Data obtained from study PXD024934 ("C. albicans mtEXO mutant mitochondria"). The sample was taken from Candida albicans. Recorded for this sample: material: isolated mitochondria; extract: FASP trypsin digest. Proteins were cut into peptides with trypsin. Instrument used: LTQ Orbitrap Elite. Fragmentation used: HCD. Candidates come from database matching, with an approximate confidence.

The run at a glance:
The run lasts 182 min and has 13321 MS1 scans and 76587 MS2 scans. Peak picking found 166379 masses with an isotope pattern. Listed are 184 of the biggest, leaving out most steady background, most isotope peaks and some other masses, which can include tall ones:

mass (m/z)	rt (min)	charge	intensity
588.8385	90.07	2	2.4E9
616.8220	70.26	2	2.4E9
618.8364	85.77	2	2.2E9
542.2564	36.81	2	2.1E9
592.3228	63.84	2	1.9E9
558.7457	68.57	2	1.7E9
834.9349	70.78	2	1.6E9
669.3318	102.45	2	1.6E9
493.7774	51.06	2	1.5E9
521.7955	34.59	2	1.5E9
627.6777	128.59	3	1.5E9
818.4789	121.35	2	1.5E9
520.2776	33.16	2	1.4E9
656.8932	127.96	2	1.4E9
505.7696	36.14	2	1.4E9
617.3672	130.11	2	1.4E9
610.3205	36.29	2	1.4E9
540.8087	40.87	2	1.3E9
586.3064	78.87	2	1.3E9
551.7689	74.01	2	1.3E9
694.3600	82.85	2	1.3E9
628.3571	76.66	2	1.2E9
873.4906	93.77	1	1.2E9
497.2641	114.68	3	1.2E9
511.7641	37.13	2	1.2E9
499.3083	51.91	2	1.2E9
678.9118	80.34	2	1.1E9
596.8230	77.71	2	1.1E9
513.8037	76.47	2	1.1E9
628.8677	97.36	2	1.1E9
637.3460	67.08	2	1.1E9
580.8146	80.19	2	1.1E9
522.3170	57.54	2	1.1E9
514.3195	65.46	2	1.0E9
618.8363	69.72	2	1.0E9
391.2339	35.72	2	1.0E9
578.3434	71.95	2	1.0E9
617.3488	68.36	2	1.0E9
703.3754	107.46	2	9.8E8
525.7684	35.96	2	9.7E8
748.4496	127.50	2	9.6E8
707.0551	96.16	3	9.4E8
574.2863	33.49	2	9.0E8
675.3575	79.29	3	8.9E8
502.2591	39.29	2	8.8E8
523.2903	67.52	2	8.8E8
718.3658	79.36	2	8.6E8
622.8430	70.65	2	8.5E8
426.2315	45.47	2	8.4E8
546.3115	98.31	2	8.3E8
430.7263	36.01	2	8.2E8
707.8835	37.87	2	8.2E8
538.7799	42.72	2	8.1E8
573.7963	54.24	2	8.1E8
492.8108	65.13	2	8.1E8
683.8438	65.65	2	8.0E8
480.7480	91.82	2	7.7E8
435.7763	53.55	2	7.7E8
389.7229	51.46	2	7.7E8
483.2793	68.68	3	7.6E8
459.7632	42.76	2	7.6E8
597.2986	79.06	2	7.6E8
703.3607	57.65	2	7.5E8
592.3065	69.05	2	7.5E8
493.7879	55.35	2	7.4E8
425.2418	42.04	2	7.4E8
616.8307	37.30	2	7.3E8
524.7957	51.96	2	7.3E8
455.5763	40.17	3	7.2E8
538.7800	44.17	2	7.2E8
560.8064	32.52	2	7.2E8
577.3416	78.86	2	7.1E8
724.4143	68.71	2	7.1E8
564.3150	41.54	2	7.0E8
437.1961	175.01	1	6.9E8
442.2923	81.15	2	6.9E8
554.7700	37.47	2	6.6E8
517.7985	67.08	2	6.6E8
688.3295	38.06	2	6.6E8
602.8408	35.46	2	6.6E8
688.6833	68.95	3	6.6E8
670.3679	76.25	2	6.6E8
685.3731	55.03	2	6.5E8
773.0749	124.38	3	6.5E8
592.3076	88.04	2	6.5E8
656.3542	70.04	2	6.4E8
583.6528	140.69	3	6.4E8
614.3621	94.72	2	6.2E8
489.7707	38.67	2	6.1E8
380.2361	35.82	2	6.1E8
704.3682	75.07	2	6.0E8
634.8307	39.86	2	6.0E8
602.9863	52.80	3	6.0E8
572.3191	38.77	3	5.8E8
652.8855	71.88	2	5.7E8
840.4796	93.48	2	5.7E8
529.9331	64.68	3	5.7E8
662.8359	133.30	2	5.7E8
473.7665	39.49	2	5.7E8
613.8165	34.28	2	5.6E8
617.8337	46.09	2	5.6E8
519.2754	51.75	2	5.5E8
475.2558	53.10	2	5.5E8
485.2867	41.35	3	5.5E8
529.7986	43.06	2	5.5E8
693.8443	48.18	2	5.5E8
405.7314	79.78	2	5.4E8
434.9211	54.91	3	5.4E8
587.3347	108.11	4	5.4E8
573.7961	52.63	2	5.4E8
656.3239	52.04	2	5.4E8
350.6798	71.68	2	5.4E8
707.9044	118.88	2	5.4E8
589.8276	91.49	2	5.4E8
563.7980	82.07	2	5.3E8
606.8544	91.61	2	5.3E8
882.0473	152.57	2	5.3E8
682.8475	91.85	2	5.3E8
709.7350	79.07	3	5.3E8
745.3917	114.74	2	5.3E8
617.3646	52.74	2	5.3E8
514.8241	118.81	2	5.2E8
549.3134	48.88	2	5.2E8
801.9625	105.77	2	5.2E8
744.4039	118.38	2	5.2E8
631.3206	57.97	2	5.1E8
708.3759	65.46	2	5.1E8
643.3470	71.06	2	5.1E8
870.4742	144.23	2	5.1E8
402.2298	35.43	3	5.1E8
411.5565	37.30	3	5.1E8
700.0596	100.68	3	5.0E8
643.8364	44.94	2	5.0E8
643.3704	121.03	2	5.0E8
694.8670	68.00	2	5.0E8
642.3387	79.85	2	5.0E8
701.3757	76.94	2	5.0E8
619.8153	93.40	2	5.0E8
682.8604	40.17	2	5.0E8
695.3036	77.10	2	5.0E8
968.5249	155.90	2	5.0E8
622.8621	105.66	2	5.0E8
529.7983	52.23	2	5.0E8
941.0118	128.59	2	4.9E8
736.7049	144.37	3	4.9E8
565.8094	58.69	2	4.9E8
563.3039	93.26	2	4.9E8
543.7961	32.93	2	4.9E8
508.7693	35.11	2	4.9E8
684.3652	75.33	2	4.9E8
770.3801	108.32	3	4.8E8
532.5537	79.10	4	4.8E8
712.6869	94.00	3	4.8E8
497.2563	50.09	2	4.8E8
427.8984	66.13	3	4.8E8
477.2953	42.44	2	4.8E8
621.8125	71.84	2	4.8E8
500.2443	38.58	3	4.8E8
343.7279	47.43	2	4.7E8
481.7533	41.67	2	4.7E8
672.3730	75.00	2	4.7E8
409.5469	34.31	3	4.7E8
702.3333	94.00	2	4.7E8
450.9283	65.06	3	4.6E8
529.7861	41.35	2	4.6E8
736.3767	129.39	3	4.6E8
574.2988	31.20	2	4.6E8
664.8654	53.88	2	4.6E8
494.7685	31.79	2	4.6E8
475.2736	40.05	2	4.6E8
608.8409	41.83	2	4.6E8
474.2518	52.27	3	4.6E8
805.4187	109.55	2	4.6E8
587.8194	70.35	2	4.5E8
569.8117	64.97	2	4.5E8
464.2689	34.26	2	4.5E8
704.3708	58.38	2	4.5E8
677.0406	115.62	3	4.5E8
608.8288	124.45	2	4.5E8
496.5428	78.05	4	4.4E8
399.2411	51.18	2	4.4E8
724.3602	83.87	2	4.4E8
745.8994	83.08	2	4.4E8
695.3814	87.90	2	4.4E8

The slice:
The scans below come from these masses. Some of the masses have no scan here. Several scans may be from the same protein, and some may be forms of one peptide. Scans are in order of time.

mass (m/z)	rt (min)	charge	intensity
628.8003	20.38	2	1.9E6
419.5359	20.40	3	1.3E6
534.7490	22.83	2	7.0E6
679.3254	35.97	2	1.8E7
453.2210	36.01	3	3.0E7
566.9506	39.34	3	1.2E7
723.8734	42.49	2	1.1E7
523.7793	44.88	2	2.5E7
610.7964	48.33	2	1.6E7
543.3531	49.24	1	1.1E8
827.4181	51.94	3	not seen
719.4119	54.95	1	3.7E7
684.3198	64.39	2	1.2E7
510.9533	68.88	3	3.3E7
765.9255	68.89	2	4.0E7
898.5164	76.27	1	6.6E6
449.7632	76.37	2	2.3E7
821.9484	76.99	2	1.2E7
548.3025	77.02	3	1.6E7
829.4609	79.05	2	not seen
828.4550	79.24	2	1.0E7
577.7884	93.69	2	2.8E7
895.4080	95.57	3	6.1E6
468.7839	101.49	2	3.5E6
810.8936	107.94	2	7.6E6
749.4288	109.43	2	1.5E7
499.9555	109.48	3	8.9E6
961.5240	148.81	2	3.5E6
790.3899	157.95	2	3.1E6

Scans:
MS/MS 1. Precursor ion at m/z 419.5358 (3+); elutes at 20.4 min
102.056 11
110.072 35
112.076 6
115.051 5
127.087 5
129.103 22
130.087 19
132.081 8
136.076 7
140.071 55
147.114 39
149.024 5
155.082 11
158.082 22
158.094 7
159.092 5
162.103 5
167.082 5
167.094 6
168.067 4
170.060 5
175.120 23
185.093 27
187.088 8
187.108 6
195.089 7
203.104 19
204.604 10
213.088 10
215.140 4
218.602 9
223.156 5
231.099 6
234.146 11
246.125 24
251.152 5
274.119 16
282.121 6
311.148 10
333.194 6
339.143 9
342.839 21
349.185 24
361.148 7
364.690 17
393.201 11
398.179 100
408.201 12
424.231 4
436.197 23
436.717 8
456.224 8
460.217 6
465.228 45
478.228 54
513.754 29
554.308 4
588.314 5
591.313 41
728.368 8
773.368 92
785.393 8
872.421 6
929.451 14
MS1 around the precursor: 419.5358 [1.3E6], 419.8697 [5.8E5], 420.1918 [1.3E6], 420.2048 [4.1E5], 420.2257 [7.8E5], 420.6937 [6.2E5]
Assignments: {"y1": 175.120, "y3": 349.185, "y4": 478.228, "y5": 591.313, "y6": 728.368, "y6(2+)": 364.690, "y7": 785.393, "y7(2+)": 393.201, "y8": 872.421, "y8(2+)": 436.717, "y9": 929.451, "y9(2+)": 465.228, "y10(2+)": 513.754, "y10(3+)": 342.839, "b2": 231.099, "y1-NH3": 158.094, "y4-H2O": 460.217, "y9-H2O(2+)": 456.224, "b2-H2O": 213.088, "a1": 102.056, "a2": 203.104, "internal-SGH": 282.121, "internal-GSGH": 339.143, "internal-PGSGH": 436.197, "immonium H": 110.072}
Likeliest peptide: ETPGSGHIESSR (secure, 99%)
From: Polyamine acetyltransferase (CAALFM_C114500CA, A0A1D8PFY0)

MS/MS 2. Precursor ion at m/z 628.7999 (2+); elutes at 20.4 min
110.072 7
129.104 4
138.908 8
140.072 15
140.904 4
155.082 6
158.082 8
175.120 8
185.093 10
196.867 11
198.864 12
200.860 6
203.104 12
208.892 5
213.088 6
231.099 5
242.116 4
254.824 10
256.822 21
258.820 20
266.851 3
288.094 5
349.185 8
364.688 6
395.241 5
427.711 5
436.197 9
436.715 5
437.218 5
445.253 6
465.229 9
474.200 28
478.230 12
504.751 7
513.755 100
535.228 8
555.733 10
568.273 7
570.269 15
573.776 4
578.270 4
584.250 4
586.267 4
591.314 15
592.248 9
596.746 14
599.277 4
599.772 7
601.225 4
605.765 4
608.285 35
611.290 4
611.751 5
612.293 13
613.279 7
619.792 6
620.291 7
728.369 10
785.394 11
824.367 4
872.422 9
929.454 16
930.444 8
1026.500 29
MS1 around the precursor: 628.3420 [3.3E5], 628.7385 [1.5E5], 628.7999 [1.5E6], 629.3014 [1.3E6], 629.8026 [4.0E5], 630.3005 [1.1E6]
The same neutral mass as scan 1, at another charge and at about the same time. Shared peaks include that scan's y6, y6(2+), y7, y8, y8(2+), y9, y9(2+) and y10(2+).
Assignments: {"y1": 175.120, "y3": 349.185, "y4": 478.230, "y5": 591.314, "y6": 728.369, "y6(2+)": 364.688, "y7": 785.394, "y8": 872.422, "y8(2+)": 436.715, "y9": 929.454, "y9(2+)": 465.229, "y10": 1026.500, "y10(2+)": 513.755, "b2": 231.099, "y8-H2O(2+)": 427.711, "y10-H2O(2+)": 504.751, "b2-H2O": 213.088, "a2": 203.104, "p-H2O(2+)": 619.792, "p-NH3(2+)": 620.291, "internal-PG": 155.082, "internal-PGS": 242.116, "internal-PGSGH": 436.197, "internal-GHIE": 437.218, "immonium H": 110.072}
Likeliest peptide: ETPGSGHIESSR (secure, 99%)
From: Polyamine acetyltransferase (CAALFM_C114500CA, A0A1D8PFY0)

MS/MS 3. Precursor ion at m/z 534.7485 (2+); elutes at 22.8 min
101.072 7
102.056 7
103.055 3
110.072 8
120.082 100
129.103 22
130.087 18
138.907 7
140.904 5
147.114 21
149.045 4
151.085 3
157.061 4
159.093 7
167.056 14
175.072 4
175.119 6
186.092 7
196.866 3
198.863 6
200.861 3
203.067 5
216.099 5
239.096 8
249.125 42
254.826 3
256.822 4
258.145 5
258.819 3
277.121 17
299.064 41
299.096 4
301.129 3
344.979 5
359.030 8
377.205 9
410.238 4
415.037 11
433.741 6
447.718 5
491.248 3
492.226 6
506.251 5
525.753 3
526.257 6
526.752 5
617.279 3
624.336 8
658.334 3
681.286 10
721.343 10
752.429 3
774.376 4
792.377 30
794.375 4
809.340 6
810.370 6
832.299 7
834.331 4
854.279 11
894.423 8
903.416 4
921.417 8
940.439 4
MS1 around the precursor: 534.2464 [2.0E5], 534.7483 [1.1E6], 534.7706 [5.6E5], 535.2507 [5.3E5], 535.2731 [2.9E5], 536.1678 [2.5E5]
Assignments: {"y1": 147.114, "y3": 377.205, "y4": 506.251, "y6": 721.343, "y7": 792.377, "y8": 921.417, "b2": 277.121, "y1-H2O": 129.103, "y1-NH3": 130.087, "y2-H2O": 258.145, "y5-NH3": 617.279, "y7-H2O": 774.376, "y8-H2O": 903.416, "a2": 249.125, "p-H2O(2+)": 525.753, "internal-SQ": 216.099, "immonium Q": 101.072, "immonium E": 102.056, "immonium F": 120.082}
Likeliest peptide: FEASQETEK (secure, 99%)
From: Large ribosomal subunit protein uL29 (RPL35, A0A1D8PK30)

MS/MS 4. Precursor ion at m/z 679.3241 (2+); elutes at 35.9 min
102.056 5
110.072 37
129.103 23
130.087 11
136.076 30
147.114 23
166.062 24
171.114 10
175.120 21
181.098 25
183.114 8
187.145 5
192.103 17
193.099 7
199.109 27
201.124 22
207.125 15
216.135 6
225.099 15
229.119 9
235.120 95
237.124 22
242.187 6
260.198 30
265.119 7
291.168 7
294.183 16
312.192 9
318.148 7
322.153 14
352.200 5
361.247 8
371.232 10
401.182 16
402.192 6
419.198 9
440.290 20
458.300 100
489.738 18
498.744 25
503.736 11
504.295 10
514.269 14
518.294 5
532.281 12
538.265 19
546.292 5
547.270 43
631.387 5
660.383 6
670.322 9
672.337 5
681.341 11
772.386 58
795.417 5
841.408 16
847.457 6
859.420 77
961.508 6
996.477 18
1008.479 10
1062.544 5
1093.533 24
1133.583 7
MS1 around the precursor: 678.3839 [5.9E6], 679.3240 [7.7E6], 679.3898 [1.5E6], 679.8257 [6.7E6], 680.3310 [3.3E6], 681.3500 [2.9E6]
Assignments: {"y1": 175.120, "y4": 546.292, "y6": 772.386, "y7": 859.420, "y8": 996.477, "y8(2+)": 498.744, "y9": 1093.533, "y9(2+)": 547.270, "b2": 265.119, "y7-H2O": 841.408, "y8-H2O(2+)": 489.738, "y9-H2O(2+)": 538.265, "a2": 237.124, "p-H2O(2+)": 670.322, "internal-PHS": 322.153, "immonium E": 102.056, "immonium H": 110.072, "immonium Y": 136.076}
Likeliest peptide: YTPHSPEEIER (secure, 99%)
From: Uncharacterized protein (CAALFM_C500550CA, Q5A512)

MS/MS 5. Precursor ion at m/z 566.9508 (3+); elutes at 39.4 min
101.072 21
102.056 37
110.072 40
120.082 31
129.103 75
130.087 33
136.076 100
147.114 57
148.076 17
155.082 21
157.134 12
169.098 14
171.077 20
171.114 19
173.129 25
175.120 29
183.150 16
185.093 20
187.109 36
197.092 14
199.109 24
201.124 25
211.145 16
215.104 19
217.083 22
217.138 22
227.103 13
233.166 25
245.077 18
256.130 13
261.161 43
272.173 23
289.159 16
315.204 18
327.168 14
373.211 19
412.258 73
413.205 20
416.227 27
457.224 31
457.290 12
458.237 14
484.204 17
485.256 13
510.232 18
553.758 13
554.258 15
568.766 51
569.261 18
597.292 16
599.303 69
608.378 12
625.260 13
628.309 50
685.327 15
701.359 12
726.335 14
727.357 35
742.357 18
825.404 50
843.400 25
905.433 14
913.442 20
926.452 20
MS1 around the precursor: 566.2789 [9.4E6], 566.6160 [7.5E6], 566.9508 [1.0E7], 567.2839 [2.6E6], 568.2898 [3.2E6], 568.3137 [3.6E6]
Assignments: {"y1": 147.114, "y5": 599.303, "y7": 727.357, "y9": 926.452, "b2": 201.124, "y1-H2O": 129.103, "y1-NH3": 130.087, "b10-H2O": 825.404, "a2": 173.129, "internal-PSA": 256.130, "internal-PSAA": 327.168, "immonium Q": 101.072, "immonium H": 110.072}
Likeliest peptide: LSPSAAASSAQGAPMSHK picked at isotope +1 (favoured, 70%)
From: Uncharacterized protein (CAALFM_C500550CA, Q5A512), if the peptide is right

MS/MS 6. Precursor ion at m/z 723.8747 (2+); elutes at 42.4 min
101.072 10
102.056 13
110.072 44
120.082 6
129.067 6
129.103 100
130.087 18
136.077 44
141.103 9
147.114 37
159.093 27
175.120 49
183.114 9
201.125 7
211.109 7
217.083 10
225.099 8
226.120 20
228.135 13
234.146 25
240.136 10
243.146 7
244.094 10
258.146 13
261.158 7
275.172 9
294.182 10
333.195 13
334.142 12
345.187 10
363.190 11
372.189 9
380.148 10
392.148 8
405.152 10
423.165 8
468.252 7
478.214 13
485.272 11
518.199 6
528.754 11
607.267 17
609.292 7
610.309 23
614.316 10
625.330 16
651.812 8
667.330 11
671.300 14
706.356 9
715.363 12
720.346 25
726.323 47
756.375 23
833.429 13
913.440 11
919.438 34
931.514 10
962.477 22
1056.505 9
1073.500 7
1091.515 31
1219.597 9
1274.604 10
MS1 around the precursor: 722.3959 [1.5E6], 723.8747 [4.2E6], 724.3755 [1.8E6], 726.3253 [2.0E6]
Assignments: {"y1": 147.114, "y2": 234.146, "y3": 363.190, "y4": 478.214, "y6": 720.346, "y7": 833.429, "y8": 962.477, "y9": 1091.515, "y10(2+)": 610.309, "y11(2+)": 667.330, "b2": 228.135, "b4": 485.272, "b5": 614.316, "y1-H2O": 129.103, "y1-NH3": 130.087, "y9-H2O": 1073.500, "b2-NH3": 211.109, "b4-NH3": 468.252, "p-NH3(2+)": 715.363, "internal-NKE": 372.189, "immonium E": 102.056}
Likeliest peptide: LNKEEILEDESK (secure, 99%)
From: Small ribosomal subunit protein uS4m (CAALFM_CR04140WA, Q5A6Q6)

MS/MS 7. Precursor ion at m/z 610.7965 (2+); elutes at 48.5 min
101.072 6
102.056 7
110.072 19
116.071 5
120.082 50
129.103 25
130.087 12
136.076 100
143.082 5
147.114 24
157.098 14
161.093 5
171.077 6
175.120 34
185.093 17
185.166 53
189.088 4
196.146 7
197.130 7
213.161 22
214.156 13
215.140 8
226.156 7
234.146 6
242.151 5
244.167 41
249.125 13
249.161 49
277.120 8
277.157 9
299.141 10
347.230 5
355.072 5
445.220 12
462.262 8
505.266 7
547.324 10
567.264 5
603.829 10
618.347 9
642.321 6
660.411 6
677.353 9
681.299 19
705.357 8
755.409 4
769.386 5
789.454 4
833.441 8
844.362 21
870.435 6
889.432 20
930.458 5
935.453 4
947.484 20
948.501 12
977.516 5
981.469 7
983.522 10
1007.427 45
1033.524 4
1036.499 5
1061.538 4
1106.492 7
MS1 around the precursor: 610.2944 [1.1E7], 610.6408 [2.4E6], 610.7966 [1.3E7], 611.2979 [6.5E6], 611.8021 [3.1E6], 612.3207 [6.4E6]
Assignments: {"y1": 175.120, "y5": 677.353, "y7": 889.432, "y7(2+)": 445.220, "y8": 1036.499, "b2": 185.093, "b6": 681.299, "a2": 157.098, "immonium E": 102.056, "immonium H": 110.072, "immonium F": 120.082}
Likeliest peptide: SPFPDHVHER (probable, 85%); alternatively IVYYNNYDR picked at isotope +1 (outside chance, 5%)
From: Small ribosomal subunit protein uS4m (CAALFM_CR04140WA, Q5A6Q6)

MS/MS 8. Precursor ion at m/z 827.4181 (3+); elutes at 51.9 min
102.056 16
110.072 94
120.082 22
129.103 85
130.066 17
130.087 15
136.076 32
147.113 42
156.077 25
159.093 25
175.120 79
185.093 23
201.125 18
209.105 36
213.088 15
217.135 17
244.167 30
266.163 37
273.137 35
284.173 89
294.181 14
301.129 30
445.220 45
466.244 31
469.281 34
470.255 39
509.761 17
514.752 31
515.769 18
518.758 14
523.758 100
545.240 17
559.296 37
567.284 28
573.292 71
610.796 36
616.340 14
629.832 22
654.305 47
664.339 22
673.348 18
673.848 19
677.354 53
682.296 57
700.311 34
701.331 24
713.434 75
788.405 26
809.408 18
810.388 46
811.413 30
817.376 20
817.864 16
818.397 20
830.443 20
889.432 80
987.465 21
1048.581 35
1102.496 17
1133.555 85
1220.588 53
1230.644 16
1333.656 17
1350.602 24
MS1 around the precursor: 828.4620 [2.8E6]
Assignments: {"y1": 175.120, "y5": 677.354, "y7": 889.432, "y7(2+)": 445.220, "y8(2+)": 518.758, "y9": 1133.555, "y9(2+)": 567.284, "y10": 1220.588, "y10(2+)": 610.796, "y21(3+)": 788.405, "b2": 213.088, "b10(2+)": 523.758, "b11(2+)": 573.292, "b12(2+)": 629.832, "b13(2+)": 673.348, "b10-H2O(2+)": 514.752, "b13-H2O(2+)": 664.339, "a2": 185.093, "internal-IS": 201.125, "immonium E": 102.056, "immonium H": 110.072, "immonium F": 120.082, "b13(2+) M+1": 673.848}
Likeliest peptide: DPVARPGHSEVISPFPDHVHER picked at isotope +2 (probable, 90%)
From: Small ribosomal subunit protein uS4m (CAALFM_CR04140WA, Q5A6Q6)

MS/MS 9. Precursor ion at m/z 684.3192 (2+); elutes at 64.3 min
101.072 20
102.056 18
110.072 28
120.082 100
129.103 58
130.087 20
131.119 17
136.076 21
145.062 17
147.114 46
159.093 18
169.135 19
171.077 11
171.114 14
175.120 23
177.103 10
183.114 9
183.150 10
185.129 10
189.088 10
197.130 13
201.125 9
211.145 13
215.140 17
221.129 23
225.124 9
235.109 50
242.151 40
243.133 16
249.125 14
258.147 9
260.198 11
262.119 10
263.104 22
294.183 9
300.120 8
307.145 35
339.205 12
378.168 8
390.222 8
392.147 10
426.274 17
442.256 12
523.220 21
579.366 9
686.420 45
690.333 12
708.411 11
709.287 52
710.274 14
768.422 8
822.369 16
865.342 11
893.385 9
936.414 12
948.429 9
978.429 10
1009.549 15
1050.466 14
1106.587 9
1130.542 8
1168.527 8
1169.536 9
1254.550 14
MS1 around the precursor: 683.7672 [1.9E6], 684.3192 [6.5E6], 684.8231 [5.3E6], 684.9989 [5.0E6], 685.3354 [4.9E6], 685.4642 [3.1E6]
Assignments: {"y1": 147.114, "y2": 307.145, "y4": 523.220, "y6": 709.287, "y7": 822.369, "y8": 936.414, "y9": 1050.466, "y11": 1254.550, "b2": 171.114, "y1-H2O": 129.103, "y1-NH3": 130.087, "immonium E": 102.056, "immonium F": 120.082}
Likeliest peptide: IGFNNLGESEC(cam)K (secure, 99%)
From: Polyamine acetyltransferase (CAALFM_C114500CA, A0A1D8PFY0)

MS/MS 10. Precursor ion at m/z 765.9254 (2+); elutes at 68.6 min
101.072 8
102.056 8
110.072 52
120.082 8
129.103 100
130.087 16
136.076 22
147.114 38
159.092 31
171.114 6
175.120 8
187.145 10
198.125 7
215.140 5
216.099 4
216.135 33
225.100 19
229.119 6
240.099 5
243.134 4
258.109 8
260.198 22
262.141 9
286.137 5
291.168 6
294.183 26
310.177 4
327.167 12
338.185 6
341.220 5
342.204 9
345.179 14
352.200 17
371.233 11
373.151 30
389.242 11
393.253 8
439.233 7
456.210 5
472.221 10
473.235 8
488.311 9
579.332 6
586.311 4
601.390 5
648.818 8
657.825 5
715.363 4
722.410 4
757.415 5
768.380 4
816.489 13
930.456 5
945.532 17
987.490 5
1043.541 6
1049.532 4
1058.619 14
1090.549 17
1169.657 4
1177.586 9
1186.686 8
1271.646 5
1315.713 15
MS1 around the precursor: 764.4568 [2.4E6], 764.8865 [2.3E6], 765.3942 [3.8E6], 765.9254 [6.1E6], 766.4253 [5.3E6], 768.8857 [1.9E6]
Assignments: {"y1": 147.114, "y2": 260.198, "y3": 389.242, "y4": 488.311, "y5": 601.390, "y7": 816.489, "y8": 945.532, "y9": 1058.619, "y10": 1186.686, "y11": 1315.713, "y12(2+)": 722.410, "b2": 216.135, "b3": 345.179, "b4": 473.235, "b6": 715.363, "b8": 930.456, "b9": 1043.541, "b11": 1271.646, "y1-H2O": 129.103, "y1-NH3": 130.087, "y3-H2O": 371.233, "y10-NH3": 1169.657, "b2-H2O": 198.125, "b3-H2O": 327.167, "b4-NH3": 456.210, "p-NH3(2+)": 757.415, "internal-QLV": 341.220, "internal-LVE": 342.204, "immonium Q": 101.072, "immonium E": 102.056}
Likeliest peptide: SKEQLESQLVELK (secure, 99%)
From: Large ribosomal subunit protein uL29 (RPL35, A0A1D8PK30)
Further peaks fit a co-eluting peptide: TIHSPTMSGLIEDK, charge 2, m/z 764.89; its peaks: b2 215.140, y2 262.141, b3 352.200, b4 439.233, b7 768.380, y10 1090.549, y11 1177.586

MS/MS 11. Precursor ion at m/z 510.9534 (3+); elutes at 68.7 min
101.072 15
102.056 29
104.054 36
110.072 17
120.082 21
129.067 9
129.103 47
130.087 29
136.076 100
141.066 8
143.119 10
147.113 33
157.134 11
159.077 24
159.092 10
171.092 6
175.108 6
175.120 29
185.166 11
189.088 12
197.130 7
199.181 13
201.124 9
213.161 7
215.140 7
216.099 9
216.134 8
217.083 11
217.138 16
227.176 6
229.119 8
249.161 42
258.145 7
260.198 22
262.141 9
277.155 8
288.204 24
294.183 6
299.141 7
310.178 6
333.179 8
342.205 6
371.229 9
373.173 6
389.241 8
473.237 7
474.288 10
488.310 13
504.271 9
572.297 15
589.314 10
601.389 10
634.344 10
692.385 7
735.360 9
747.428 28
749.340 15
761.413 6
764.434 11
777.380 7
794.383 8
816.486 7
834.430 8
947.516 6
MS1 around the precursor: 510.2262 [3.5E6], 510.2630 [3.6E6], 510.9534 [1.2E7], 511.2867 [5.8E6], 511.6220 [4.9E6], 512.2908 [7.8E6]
The same neutral mass as scan 10, at another charge and at about the same time. Recurring here: that scan's b2, b4, y1, y2, y3, y4, y5 and y7.
Assignments: {"y1": 147.113, "y2": 260.198, "y3": 389.241, "y4": 488.310, "y5": 601.389, "y7": 816.486, "b2": 216.134, "b4": 473.237, "y1-H2O": 129.103, "y1-NH3": 130.087, "y3-H2O": 371.229, "immonium Q": 101.072, "immonium E": 102.056}
Likeliest peptide: SKEQLESQLVELK (secure, 99%)
From: Large ribosomal subunit protein uL29 (RPL35, A0A1D8PK30)

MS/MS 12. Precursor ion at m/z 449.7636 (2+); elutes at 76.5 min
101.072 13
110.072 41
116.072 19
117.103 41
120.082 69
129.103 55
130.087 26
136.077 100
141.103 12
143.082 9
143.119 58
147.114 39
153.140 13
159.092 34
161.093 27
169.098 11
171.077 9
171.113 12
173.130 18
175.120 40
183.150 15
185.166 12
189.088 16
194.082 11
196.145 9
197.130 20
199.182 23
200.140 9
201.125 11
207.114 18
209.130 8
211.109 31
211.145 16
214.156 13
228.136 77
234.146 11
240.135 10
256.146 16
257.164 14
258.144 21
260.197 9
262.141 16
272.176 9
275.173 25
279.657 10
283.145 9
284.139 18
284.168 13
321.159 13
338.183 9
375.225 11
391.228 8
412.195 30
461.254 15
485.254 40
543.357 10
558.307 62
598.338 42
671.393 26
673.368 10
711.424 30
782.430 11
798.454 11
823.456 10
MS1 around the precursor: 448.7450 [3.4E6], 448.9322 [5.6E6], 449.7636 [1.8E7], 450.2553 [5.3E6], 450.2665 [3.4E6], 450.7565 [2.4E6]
Assignments: {"y1": 147.114, "y2": 275.173, "y3": 461.254, "y4": 558.307, "y4(2+)": 279.657, "y5": 671.393, "b2": 228.136, "y1-H2O": 129.103, "y1-NH3": 130.087, "y2-H2O": 257.164, "y2-NH3": 258.144, "y6-NH3": 782.430, "b2-NH3": 211.109, "a2": 200.140, "immonium Q": 101.072, "immonium W": 159.092}
Likeliest peptide: VQLPWQK (secure, 99%)
From: Small ribosomal subunit protein uS4m (CAALFM_CR04140WA, Q5A6Q6)

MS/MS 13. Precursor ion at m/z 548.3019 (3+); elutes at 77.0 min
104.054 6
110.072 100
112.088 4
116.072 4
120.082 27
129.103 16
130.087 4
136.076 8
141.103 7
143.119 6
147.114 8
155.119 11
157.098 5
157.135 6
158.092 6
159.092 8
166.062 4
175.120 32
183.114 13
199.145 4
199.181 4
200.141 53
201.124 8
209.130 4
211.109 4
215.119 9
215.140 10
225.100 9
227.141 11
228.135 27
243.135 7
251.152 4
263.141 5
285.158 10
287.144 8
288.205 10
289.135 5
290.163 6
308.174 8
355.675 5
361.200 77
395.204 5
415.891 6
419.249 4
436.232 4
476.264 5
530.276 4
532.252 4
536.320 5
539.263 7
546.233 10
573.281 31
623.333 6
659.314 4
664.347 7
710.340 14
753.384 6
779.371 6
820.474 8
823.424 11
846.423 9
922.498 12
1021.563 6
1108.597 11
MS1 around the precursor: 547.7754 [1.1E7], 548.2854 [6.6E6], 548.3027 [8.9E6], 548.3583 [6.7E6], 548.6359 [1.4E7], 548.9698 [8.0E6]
Assignments: {"y1": 175.120, "y2": 361.200, "y4": 573.281, "y4(2+)": 287.144, "y5": 710.340, "y5(2+)": 355.675, "y6": 823.424, "y7": 922.498, "y8": 1021.563, "y9": 1108.597, "y10(2+)": 623.333, "b2": 228.135, "b3": 285.158, "b8": 820.474, "y1-NH3": 158.092, "b2-NH3": 211.109, "a2": 200.141, "internal-VV": 199.145, "internal-HS": 225.100, "internal-IH": 251.152, "internal-GIH": 308.174, "internal-GIHS": 395.204, "immonium H": 110.072, "immonium R-NH3": 112.088, "immonium W": 159.092}
Likeliest peptide: NIGIHSVVIHPDWR (secure, 99%)
From: Polyamine acetyltransferase (CAALFM_C114500CA, A0A1D8PFY0)

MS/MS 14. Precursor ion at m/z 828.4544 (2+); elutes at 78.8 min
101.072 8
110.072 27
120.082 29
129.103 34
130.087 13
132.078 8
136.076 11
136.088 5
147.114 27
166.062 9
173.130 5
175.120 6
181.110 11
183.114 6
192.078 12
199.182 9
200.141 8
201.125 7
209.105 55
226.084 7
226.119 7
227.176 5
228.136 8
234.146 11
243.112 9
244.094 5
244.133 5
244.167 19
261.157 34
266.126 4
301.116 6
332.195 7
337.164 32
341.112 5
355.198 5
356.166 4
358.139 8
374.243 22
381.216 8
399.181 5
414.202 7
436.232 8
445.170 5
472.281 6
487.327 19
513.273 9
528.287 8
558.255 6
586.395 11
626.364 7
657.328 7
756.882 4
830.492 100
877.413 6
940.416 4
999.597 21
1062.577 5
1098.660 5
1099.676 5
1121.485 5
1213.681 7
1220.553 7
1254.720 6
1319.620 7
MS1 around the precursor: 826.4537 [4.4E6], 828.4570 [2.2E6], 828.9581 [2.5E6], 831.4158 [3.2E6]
Assignments: {"y1": 147.114, "y2": 261.157, "y3": 374.243, "y4": 487.327, "y5": 586.395, "y9": 999.597, "y10": 1098.660, "y11": 1213.681, "b2": 201.125, "b5": 558.255, "b6": 657.328, "y1-H2O": 129.103, "y1-NH3": 130.087, "y2-NH3": 244.133, "b2-H2O": 183.114, "b9-NH3": 940.416, "a2": 173.130, "internal-GDQ": 301.116, "internal-NQD": 358.139, "internal-GDQI": 414.202, "internal-SNQD": 445.170, "immonium Q": 101.072}
Likeliest peptide: LSNQDVGDQIVIINK (secure, 99%)
From: Polyamine acetyltransferase (CAALFM_C114500CA, A0A1D8PFY0)

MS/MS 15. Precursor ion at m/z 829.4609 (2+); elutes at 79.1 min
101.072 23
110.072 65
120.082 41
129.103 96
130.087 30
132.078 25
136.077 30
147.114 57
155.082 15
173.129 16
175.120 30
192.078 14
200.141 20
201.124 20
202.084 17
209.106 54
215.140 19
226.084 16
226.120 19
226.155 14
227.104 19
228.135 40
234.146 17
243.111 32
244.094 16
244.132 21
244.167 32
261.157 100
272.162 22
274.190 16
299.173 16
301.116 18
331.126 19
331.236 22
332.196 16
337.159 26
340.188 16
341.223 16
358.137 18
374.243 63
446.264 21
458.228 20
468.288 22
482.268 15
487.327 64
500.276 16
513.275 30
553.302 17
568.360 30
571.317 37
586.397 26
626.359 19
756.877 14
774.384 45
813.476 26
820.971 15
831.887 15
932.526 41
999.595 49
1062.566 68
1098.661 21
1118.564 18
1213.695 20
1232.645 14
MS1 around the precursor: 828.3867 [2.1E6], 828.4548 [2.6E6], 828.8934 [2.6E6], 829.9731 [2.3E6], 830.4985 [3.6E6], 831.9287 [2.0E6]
Assignments: {"y1": 147.114, "y2": 261.157, "y3": 374.243, "y4": 487.327, "y5": 586.397, "y9": 999.595, "y10": 1098.661, "y11": 1213.695, "b2": 201.124, "y1-H2O": 129.103, "y1-NH3": 130.087, "y2-NH3": 244.132, "a2": 173.129, "internal-GDQ": 301.116, "internal-QIV": 341.223, "internal-NQD": 358.137, "immonium Q": 101.072}
Likeliest peptide: LSNQDVGDQIVIINK picked at isotope +2 (secure, 98%)
From: Polyamine acetyltransferase (CAALFM_C114500CA, A0A1D8PFY0)

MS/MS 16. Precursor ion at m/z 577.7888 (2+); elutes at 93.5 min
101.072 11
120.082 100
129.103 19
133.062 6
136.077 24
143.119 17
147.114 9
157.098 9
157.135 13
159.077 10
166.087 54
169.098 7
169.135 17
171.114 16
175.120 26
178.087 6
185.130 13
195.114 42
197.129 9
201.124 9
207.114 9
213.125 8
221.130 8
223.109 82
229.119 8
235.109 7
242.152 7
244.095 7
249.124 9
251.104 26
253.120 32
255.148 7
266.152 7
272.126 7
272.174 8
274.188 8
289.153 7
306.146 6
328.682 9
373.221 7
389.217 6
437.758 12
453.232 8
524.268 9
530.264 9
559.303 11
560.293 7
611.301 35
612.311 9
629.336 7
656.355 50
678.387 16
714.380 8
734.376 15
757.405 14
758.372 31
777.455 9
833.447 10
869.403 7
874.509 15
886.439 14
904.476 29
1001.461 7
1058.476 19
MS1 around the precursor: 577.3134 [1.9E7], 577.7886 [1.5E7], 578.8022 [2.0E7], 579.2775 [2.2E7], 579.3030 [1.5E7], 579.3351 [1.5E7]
Assignments: {"y1": 175.120, "y2": 272.174, "y3": 373.221, "y4": 559.303, "y5": 656.355, "y5(2+)": 328.682, "y6": 757.405, "y7": 904.476, "b2": 251.104, "y2-NH3": 255.148, "a2": 223.109, "immonium F": 120.082, "immonium Y": 136.077}
Likeliest peptide: SYFTPWTPR (secure, 99%)
From: Small ribosomal subunit protein uS4m (CAALFM_CR04140WA, Q5A6Q6)

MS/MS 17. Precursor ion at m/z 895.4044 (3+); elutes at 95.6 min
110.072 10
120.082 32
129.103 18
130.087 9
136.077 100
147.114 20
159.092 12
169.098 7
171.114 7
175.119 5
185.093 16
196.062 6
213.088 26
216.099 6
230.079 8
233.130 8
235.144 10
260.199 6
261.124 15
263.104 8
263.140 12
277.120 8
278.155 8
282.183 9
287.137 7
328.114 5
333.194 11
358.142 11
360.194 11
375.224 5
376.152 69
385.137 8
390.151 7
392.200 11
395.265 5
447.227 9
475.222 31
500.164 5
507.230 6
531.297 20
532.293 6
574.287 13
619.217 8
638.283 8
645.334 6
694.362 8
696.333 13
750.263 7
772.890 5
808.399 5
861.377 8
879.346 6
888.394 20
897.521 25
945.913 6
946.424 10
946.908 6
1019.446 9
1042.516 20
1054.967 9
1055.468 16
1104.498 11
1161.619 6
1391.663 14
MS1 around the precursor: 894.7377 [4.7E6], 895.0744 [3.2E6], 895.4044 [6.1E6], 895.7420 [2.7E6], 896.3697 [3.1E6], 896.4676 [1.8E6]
Assignments: no ion series assigned
Likeliest peptide: unidentified
Some peaks fit a peptide that may have been co-isolated: DPYVVAFDGPDDPDHPHNYPTWK, charge 3, m/z 894.74; its peaks: y1 147.114, b2 213.088, y2 333.194, b3 376.152, b4 475.222, y4 531.297, b5 574.287, y6 808.399, y8 1042.516

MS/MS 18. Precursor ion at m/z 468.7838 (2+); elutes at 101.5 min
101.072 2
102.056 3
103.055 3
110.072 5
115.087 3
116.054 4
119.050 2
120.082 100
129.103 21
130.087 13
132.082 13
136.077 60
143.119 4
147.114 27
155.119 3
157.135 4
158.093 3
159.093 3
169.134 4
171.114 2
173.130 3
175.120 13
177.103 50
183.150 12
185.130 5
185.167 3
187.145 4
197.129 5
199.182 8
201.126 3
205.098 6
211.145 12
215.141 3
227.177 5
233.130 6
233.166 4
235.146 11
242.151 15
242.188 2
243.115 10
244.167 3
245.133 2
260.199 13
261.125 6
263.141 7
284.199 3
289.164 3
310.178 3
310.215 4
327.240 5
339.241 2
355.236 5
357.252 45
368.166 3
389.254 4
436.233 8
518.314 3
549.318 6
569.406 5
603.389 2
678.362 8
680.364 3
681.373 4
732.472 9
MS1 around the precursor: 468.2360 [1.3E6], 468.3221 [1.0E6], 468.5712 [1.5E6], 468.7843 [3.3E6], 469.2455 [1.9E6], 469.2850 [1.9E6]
Assignments: {"y1": 147.114, "y2": 260.199, "y3": 357.252, "y5": 569.406, "y6": 732.472, "b2": 205.098, "b3": 368.166, "y1-H2O": 129.103, "y1-NH3": 130.087, "y2-H2O": 242.188, "y3-H2O": 339.241, "a2": 177.103, "internal-LP-CO": 183.150, "internal-LP": 211.145, "internal-YV-CO": 235.146, "internal-YV": 263.141, "internal-VLP": 310.215, "immonium F": 120.082, "immonium Y": 136.077}
Likeliest peptide: GFYVLPLK (probable, 95%)
From: Ribosomal RNA-processing protein 7 (CAALFM_C202710CA, Q5A0H6)

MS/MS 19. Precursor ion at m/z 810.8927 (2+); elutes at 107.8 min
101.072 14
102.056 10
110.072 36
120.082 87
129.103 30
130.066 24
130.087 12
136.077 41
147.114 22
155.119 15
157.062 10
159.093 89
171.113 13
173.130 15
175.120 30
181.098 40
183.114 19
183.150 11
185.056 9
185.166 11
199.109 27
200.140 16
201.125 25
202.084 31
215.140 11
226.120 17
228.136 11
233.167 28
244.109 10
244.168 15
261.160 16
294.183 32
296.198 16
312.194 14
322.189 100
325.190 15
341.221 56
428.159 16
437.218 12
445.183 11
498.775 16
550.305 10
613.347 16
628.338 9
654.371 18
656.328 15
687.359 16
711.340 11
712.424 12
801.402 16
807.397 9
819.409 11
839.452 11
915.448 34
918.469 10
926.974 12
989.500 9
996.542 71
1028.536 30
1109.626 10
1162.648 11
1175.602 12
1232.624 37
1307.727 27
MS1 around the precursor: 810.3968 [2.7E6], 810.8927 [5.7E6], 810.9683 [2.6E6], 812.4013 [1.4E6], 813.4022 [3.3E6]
Assignments: no ion series assigned
Likeliest peptide: unassigned

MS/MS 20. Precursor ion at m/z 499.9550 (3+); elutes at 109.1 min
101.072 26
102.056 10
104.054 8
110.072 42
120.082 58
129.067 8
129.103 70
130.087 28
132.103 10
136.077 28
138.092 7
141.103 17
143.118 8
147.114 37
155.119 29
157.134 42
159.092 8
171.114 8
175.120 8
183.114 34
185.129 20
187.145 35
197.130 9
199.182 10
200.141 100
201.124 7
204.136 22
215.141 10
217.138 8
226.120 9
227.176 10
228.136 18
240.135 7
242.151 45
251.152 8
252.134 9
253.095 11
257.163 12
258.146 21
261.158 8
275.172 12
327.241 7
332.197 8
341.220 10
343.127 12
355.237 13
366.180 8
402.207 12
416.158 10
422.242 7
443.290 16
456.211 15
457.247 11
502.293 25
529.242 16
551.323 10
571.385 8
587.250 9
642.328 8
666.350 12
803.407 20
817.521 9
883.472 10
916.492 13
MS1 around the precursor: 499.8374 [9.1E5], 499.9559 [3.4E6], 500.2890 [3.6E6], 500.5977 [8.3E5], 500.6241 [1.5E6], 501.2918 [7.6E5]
Assignments: {"y1": 147.114, "y2": 275.172, "y2(2+)": 138.092, "y4": 551.323, "y5": 666.350, "y6": 803.407, "y6(2+)": 402.207, "y7": 916.492, "b2": 228.136, "y1-H2O": 129.103, "y1-NH3": 130.087, "y2-NH3": 258.146, "a2": 200.141, "a3": 257.163, "internal-LGA": 242.151, "internal-LGAL": 355.237, "internal-LHD": 366.180, "internal-HDY": 416.158, "internal-LHDY": 529.242, "immonium Q": 101.072, "immonium H": 110.072, "immonium Y": 136.077}
Likeliest peptide: NLGALLLHDYIQK (secure, 99%)
From: Polyamine acetyltransferase (CAALFM_C114500CA, A0A1D8PFY0)

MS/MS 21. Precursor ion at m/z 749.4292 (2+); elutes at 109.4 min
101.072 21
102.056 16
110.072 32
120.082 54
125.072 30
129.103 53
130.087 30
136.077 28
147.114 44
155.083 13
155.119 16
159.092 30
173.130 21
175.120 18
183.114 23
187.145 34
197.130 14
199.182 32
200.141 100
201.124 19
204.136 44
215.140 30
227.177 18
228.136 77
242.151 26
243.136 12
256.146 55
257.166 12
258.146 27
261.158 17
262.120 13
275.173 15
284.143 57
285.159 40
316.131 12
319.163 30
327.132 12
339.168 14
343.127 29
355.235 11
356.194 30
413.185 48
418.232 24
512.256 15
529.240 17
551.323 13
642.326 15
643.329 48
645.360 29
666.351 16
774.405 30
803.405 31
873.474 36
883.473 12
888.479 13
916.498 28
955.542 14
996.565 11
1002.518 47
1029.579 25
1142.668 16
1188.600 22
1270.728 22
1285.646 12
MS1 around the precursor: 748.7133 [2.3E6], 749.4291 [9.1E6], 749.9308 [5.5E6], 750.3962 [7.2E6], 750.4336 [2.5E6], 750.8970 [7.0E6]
Same neutral mass as scan 20, at another charge and at about the same time. Shared peaks include scan 20's b2, y1, y2, y4, y5, y6 and y7.
Assignments: {"y1": 147.114, "y2": 275.173, "y4": 551.323, "y5": 666.351, "y6": 803.405, "y7": 916.498, "y8": 1029.579, "y9": 1142.668, "y11": 1270.728, "b2": 228.136, "b3": 285.159, "b4": 356.194, "y1-H2O": 129.103, "y1-NH3": 130.087, "y2-NH3": 258.146, "b4-NH3": 339.168, "a2": 200.141, "a3": 257.166, "internal-LGA": 242.151, "internal-LGAL": 355.235, "internal-LHDY": 529.240, "immonium Q": 101.072, "immonium H": 110.072, "immonium Y": 136.077}
Likeliest peptide: NLGALLLHDYIQK (secure, 99%)
From: Polyamine acetyltransferase (CAALFM_C114500CA, A0A1D8PFY0)
Further peaks fit a co-eluting peptide: ITPWEVEGAVVDGK, charge 2, m/z 750.40; its peaks: y2 204.136, b2 215.140, y3 319.163, y4 418.232, y7 645.360, y8 774.405, y9 873.474, y10 1002.518, y11 1188.600, y12 1285.646

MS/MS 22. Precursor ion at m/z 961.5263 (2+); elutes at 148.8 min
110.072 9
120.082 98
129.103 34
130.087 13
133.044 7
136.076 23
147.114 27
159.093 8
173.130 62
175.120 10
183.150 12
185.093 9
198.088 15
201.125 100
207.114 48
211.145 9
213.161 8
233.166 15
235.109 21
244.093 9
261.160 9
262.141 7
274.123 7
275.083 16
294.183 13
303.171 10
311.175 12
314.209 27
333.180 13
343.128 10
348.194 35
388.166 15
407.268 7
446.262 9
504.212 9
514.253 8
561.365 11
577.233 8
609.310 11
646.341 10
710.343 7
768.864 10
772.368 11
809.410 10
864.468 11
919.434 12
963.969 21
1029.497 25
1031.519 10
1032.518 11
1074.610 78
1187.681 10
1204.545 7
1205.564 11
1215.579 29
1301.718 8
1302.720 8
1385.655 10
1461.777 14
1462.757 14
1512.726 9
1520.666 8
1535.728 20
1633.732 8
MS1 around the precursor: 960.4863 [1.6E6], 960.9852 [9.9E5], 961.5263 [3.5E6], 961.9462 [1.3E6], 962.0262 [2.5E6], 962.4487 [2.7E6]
Assignments: {"y1": 147.114, "y5": 561.365, "y8": 864.468, "y10": 1074.610, "y11": 1187.681, "y13": 1461.777, "b2": 201.125, "b3": 348.194, "y1-H2O": 129.103, "y1-NH3": 130.087, "a2": 173.130, "internal-LP-CO": 183.150, "internal-LP": 211.145, "internal-LF-CO": 233.166, "internal-LF": 261.160, "internal-IC(cam)": 274.123, "internal-C(cam)N": 275.083, "internal-IC(cam)N": 388.166, "internal-PISTD": 514.253, "immonium F": 120.082, "immonium C(cam)": 133.044}
Likeliest peptide: SLFIC(cam)NLPISTDLSTIK (secure, 99%)
From: Ribosomal RNA-processing protein 7 (CAALFM_C202710CA, Q5A0H6)
Further peaks fit a co-eluting peptide: SFSDTGIWGYYAEIADK, charge 2, m/z 961.95; its peaks: b2 235.109, y2 262.141, y3 333.180, y4 446.262, y6 646.341, y7 809.410, y9 1029.497, y10 1215.579

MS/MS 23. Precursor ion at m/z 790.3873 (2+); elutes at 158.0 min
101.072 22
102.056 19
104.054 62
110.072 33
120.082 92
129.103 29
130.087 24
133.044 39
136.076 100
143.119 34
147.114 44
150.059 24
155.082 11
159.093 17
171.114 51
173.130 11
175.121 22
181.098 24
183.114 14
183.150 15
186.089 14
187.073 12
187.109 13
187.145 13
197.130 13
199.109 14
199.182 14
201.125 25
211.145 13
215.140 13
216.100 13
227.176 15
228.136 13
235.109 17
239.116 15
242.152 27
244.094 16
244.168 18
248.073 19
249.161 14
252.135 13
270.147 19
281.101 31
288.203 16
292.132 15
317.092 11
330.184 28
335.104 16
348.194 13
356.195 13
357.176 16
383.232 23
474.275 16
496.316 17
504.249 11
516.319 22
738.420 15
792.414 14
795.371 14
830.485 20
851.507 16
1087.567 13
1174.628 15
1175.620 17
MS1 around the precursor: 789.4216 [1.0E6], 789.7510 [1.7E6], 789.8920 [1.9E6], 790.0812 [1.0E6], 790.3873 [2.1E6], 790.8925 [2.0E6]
Assignments: no ion series assigned
Likeliest peptide: unknown

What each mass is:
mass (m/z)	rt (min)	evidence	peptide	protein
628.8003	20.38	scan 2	ETPGSGHIESSR	Polyamine acetyltransferase (A0A1D8PFY0)
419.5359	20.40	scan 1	ETPGSGHIESSR	Polyamine acetyltransferase (A0A1D8PFY0)
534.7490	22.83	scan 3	FEASQETEK	RPL35
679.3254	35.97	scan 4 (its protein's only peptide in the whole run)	YTPHSPEEIER	Uncharacterized protein (Q5A512) (rests on one peptide)
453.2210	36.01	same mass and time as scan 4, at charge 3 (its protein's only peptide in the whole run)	YTPHSPEEIER	Uncharacterized protein (Q5A512) (rests on one peptide)
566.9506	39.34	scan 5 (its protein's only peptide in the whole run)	LSPSAAASSAQGAPMSHK picked at isotope +1 (uncertain)	Uncharacterized protein (Q5A512), if the peptide is right (rests on one peptide)
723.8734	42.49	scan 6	LNKEEILEDESK	Small ribosomal subunit protein uS4m (Q5A6Q6)
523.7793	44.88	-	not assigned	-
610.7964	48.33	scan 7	SPFPDHVHER	Small ribosomal subunit protein uS4m (Q5A6Q6)
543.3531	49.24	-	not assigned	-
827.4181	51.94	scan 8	DPVARPGHSEVISPFPDHVHER picked at isotope +2	Small ribosomal subunit protein uS4m (Q5A6Q6)
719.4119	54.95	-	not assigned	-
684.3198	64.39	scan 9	IGFNNLGESEC(cam)K	Polyamine acetyltransferase (A0A1D8PFY0)
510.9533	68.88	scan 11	SKEQLESQLVELK	RPL35
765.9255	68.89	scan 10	SKEQLESQLVELK	RPL35
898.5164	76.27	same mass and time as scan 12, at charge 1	VQLPWQK	Small ribosomal subunit protein uS4m (Q5A6Q6)
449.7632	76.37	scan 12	VQLPWQK	Small ribosomal subunit protein uS4m (Q5A6Q6)
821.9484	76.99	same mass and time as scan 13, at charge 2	NIGIHSVVIHPDWR	Polyamine acetyltransferase (A0A1D8PFY0)
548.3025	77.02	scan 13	NIGIHSVVIHPDWR	Polyamine acetyltransferase (A0A1D8PFY0)
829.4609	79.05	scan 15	LSNQDVGDQIVIINK picked at isotope +2	Polyamine acetyltransferase (A0A1D8PFY0)
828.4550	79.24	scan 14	LSNQDVGDQIVIINK	Polyamine acetyltransferase (A0A1D8PFY0)
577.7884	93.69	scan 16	SYFTPWTPR	Small ribosomal subunit protein uS4m (Q5A6Q6)
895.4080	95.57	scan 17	not assigned	-
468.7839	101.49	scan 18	GFYVLPLK	Ribosomal RNA-processing protein 7 (Q5A0H6)
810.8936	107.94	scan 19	not assigned	-
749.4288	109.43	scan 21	NLGALLLHDYIQK	Polyamine acetyltransferase (A0A1D8PFY0)
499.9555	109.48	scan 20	NLGALLLHDYIQK	Polyamine acetyltransferase (A0A1D8PFY0)
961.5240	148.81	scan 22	SLFIC(cam)NLPISTDLSTIK	Ribosomal RNA-processing protein 7 (Q5A0H6)
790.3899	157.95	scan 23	not assigned	-

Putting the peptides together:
- Scans 1, 2, 9, 13, 14, 15, 20 and 21: 5 peptides of Polyamine acetyltransferase (CAALFM_C114500CA, A0A1D8PFY0). These scans cover residues 125-150, 153-180 and 190-201 of its 220 residues.
- Scans 3, 10 and 11: 2 peptides of Large ribosomal subunit protein uL29 (RPL35, A0A1D8PK30). These scans cover residues 13-25 and 95-103 of its 120 residues.
- Scans 6, 7, 8, 12 and 16: 5 peptides of Small ribosomal subunit protein uS4m (CAALFM_CR04140WA, Q5A6Q6). These scans cover residues 363-374, 377-383, 394-402 and 429-450 of its 461 residues.
- Scans 18 and 22: 2 peptides of Ribosomal RNA-processing protein 7 (CAALFM_C202710CA, Q5A0H6). These scans cover residues 8-15 and 41-57 of its 280 residues.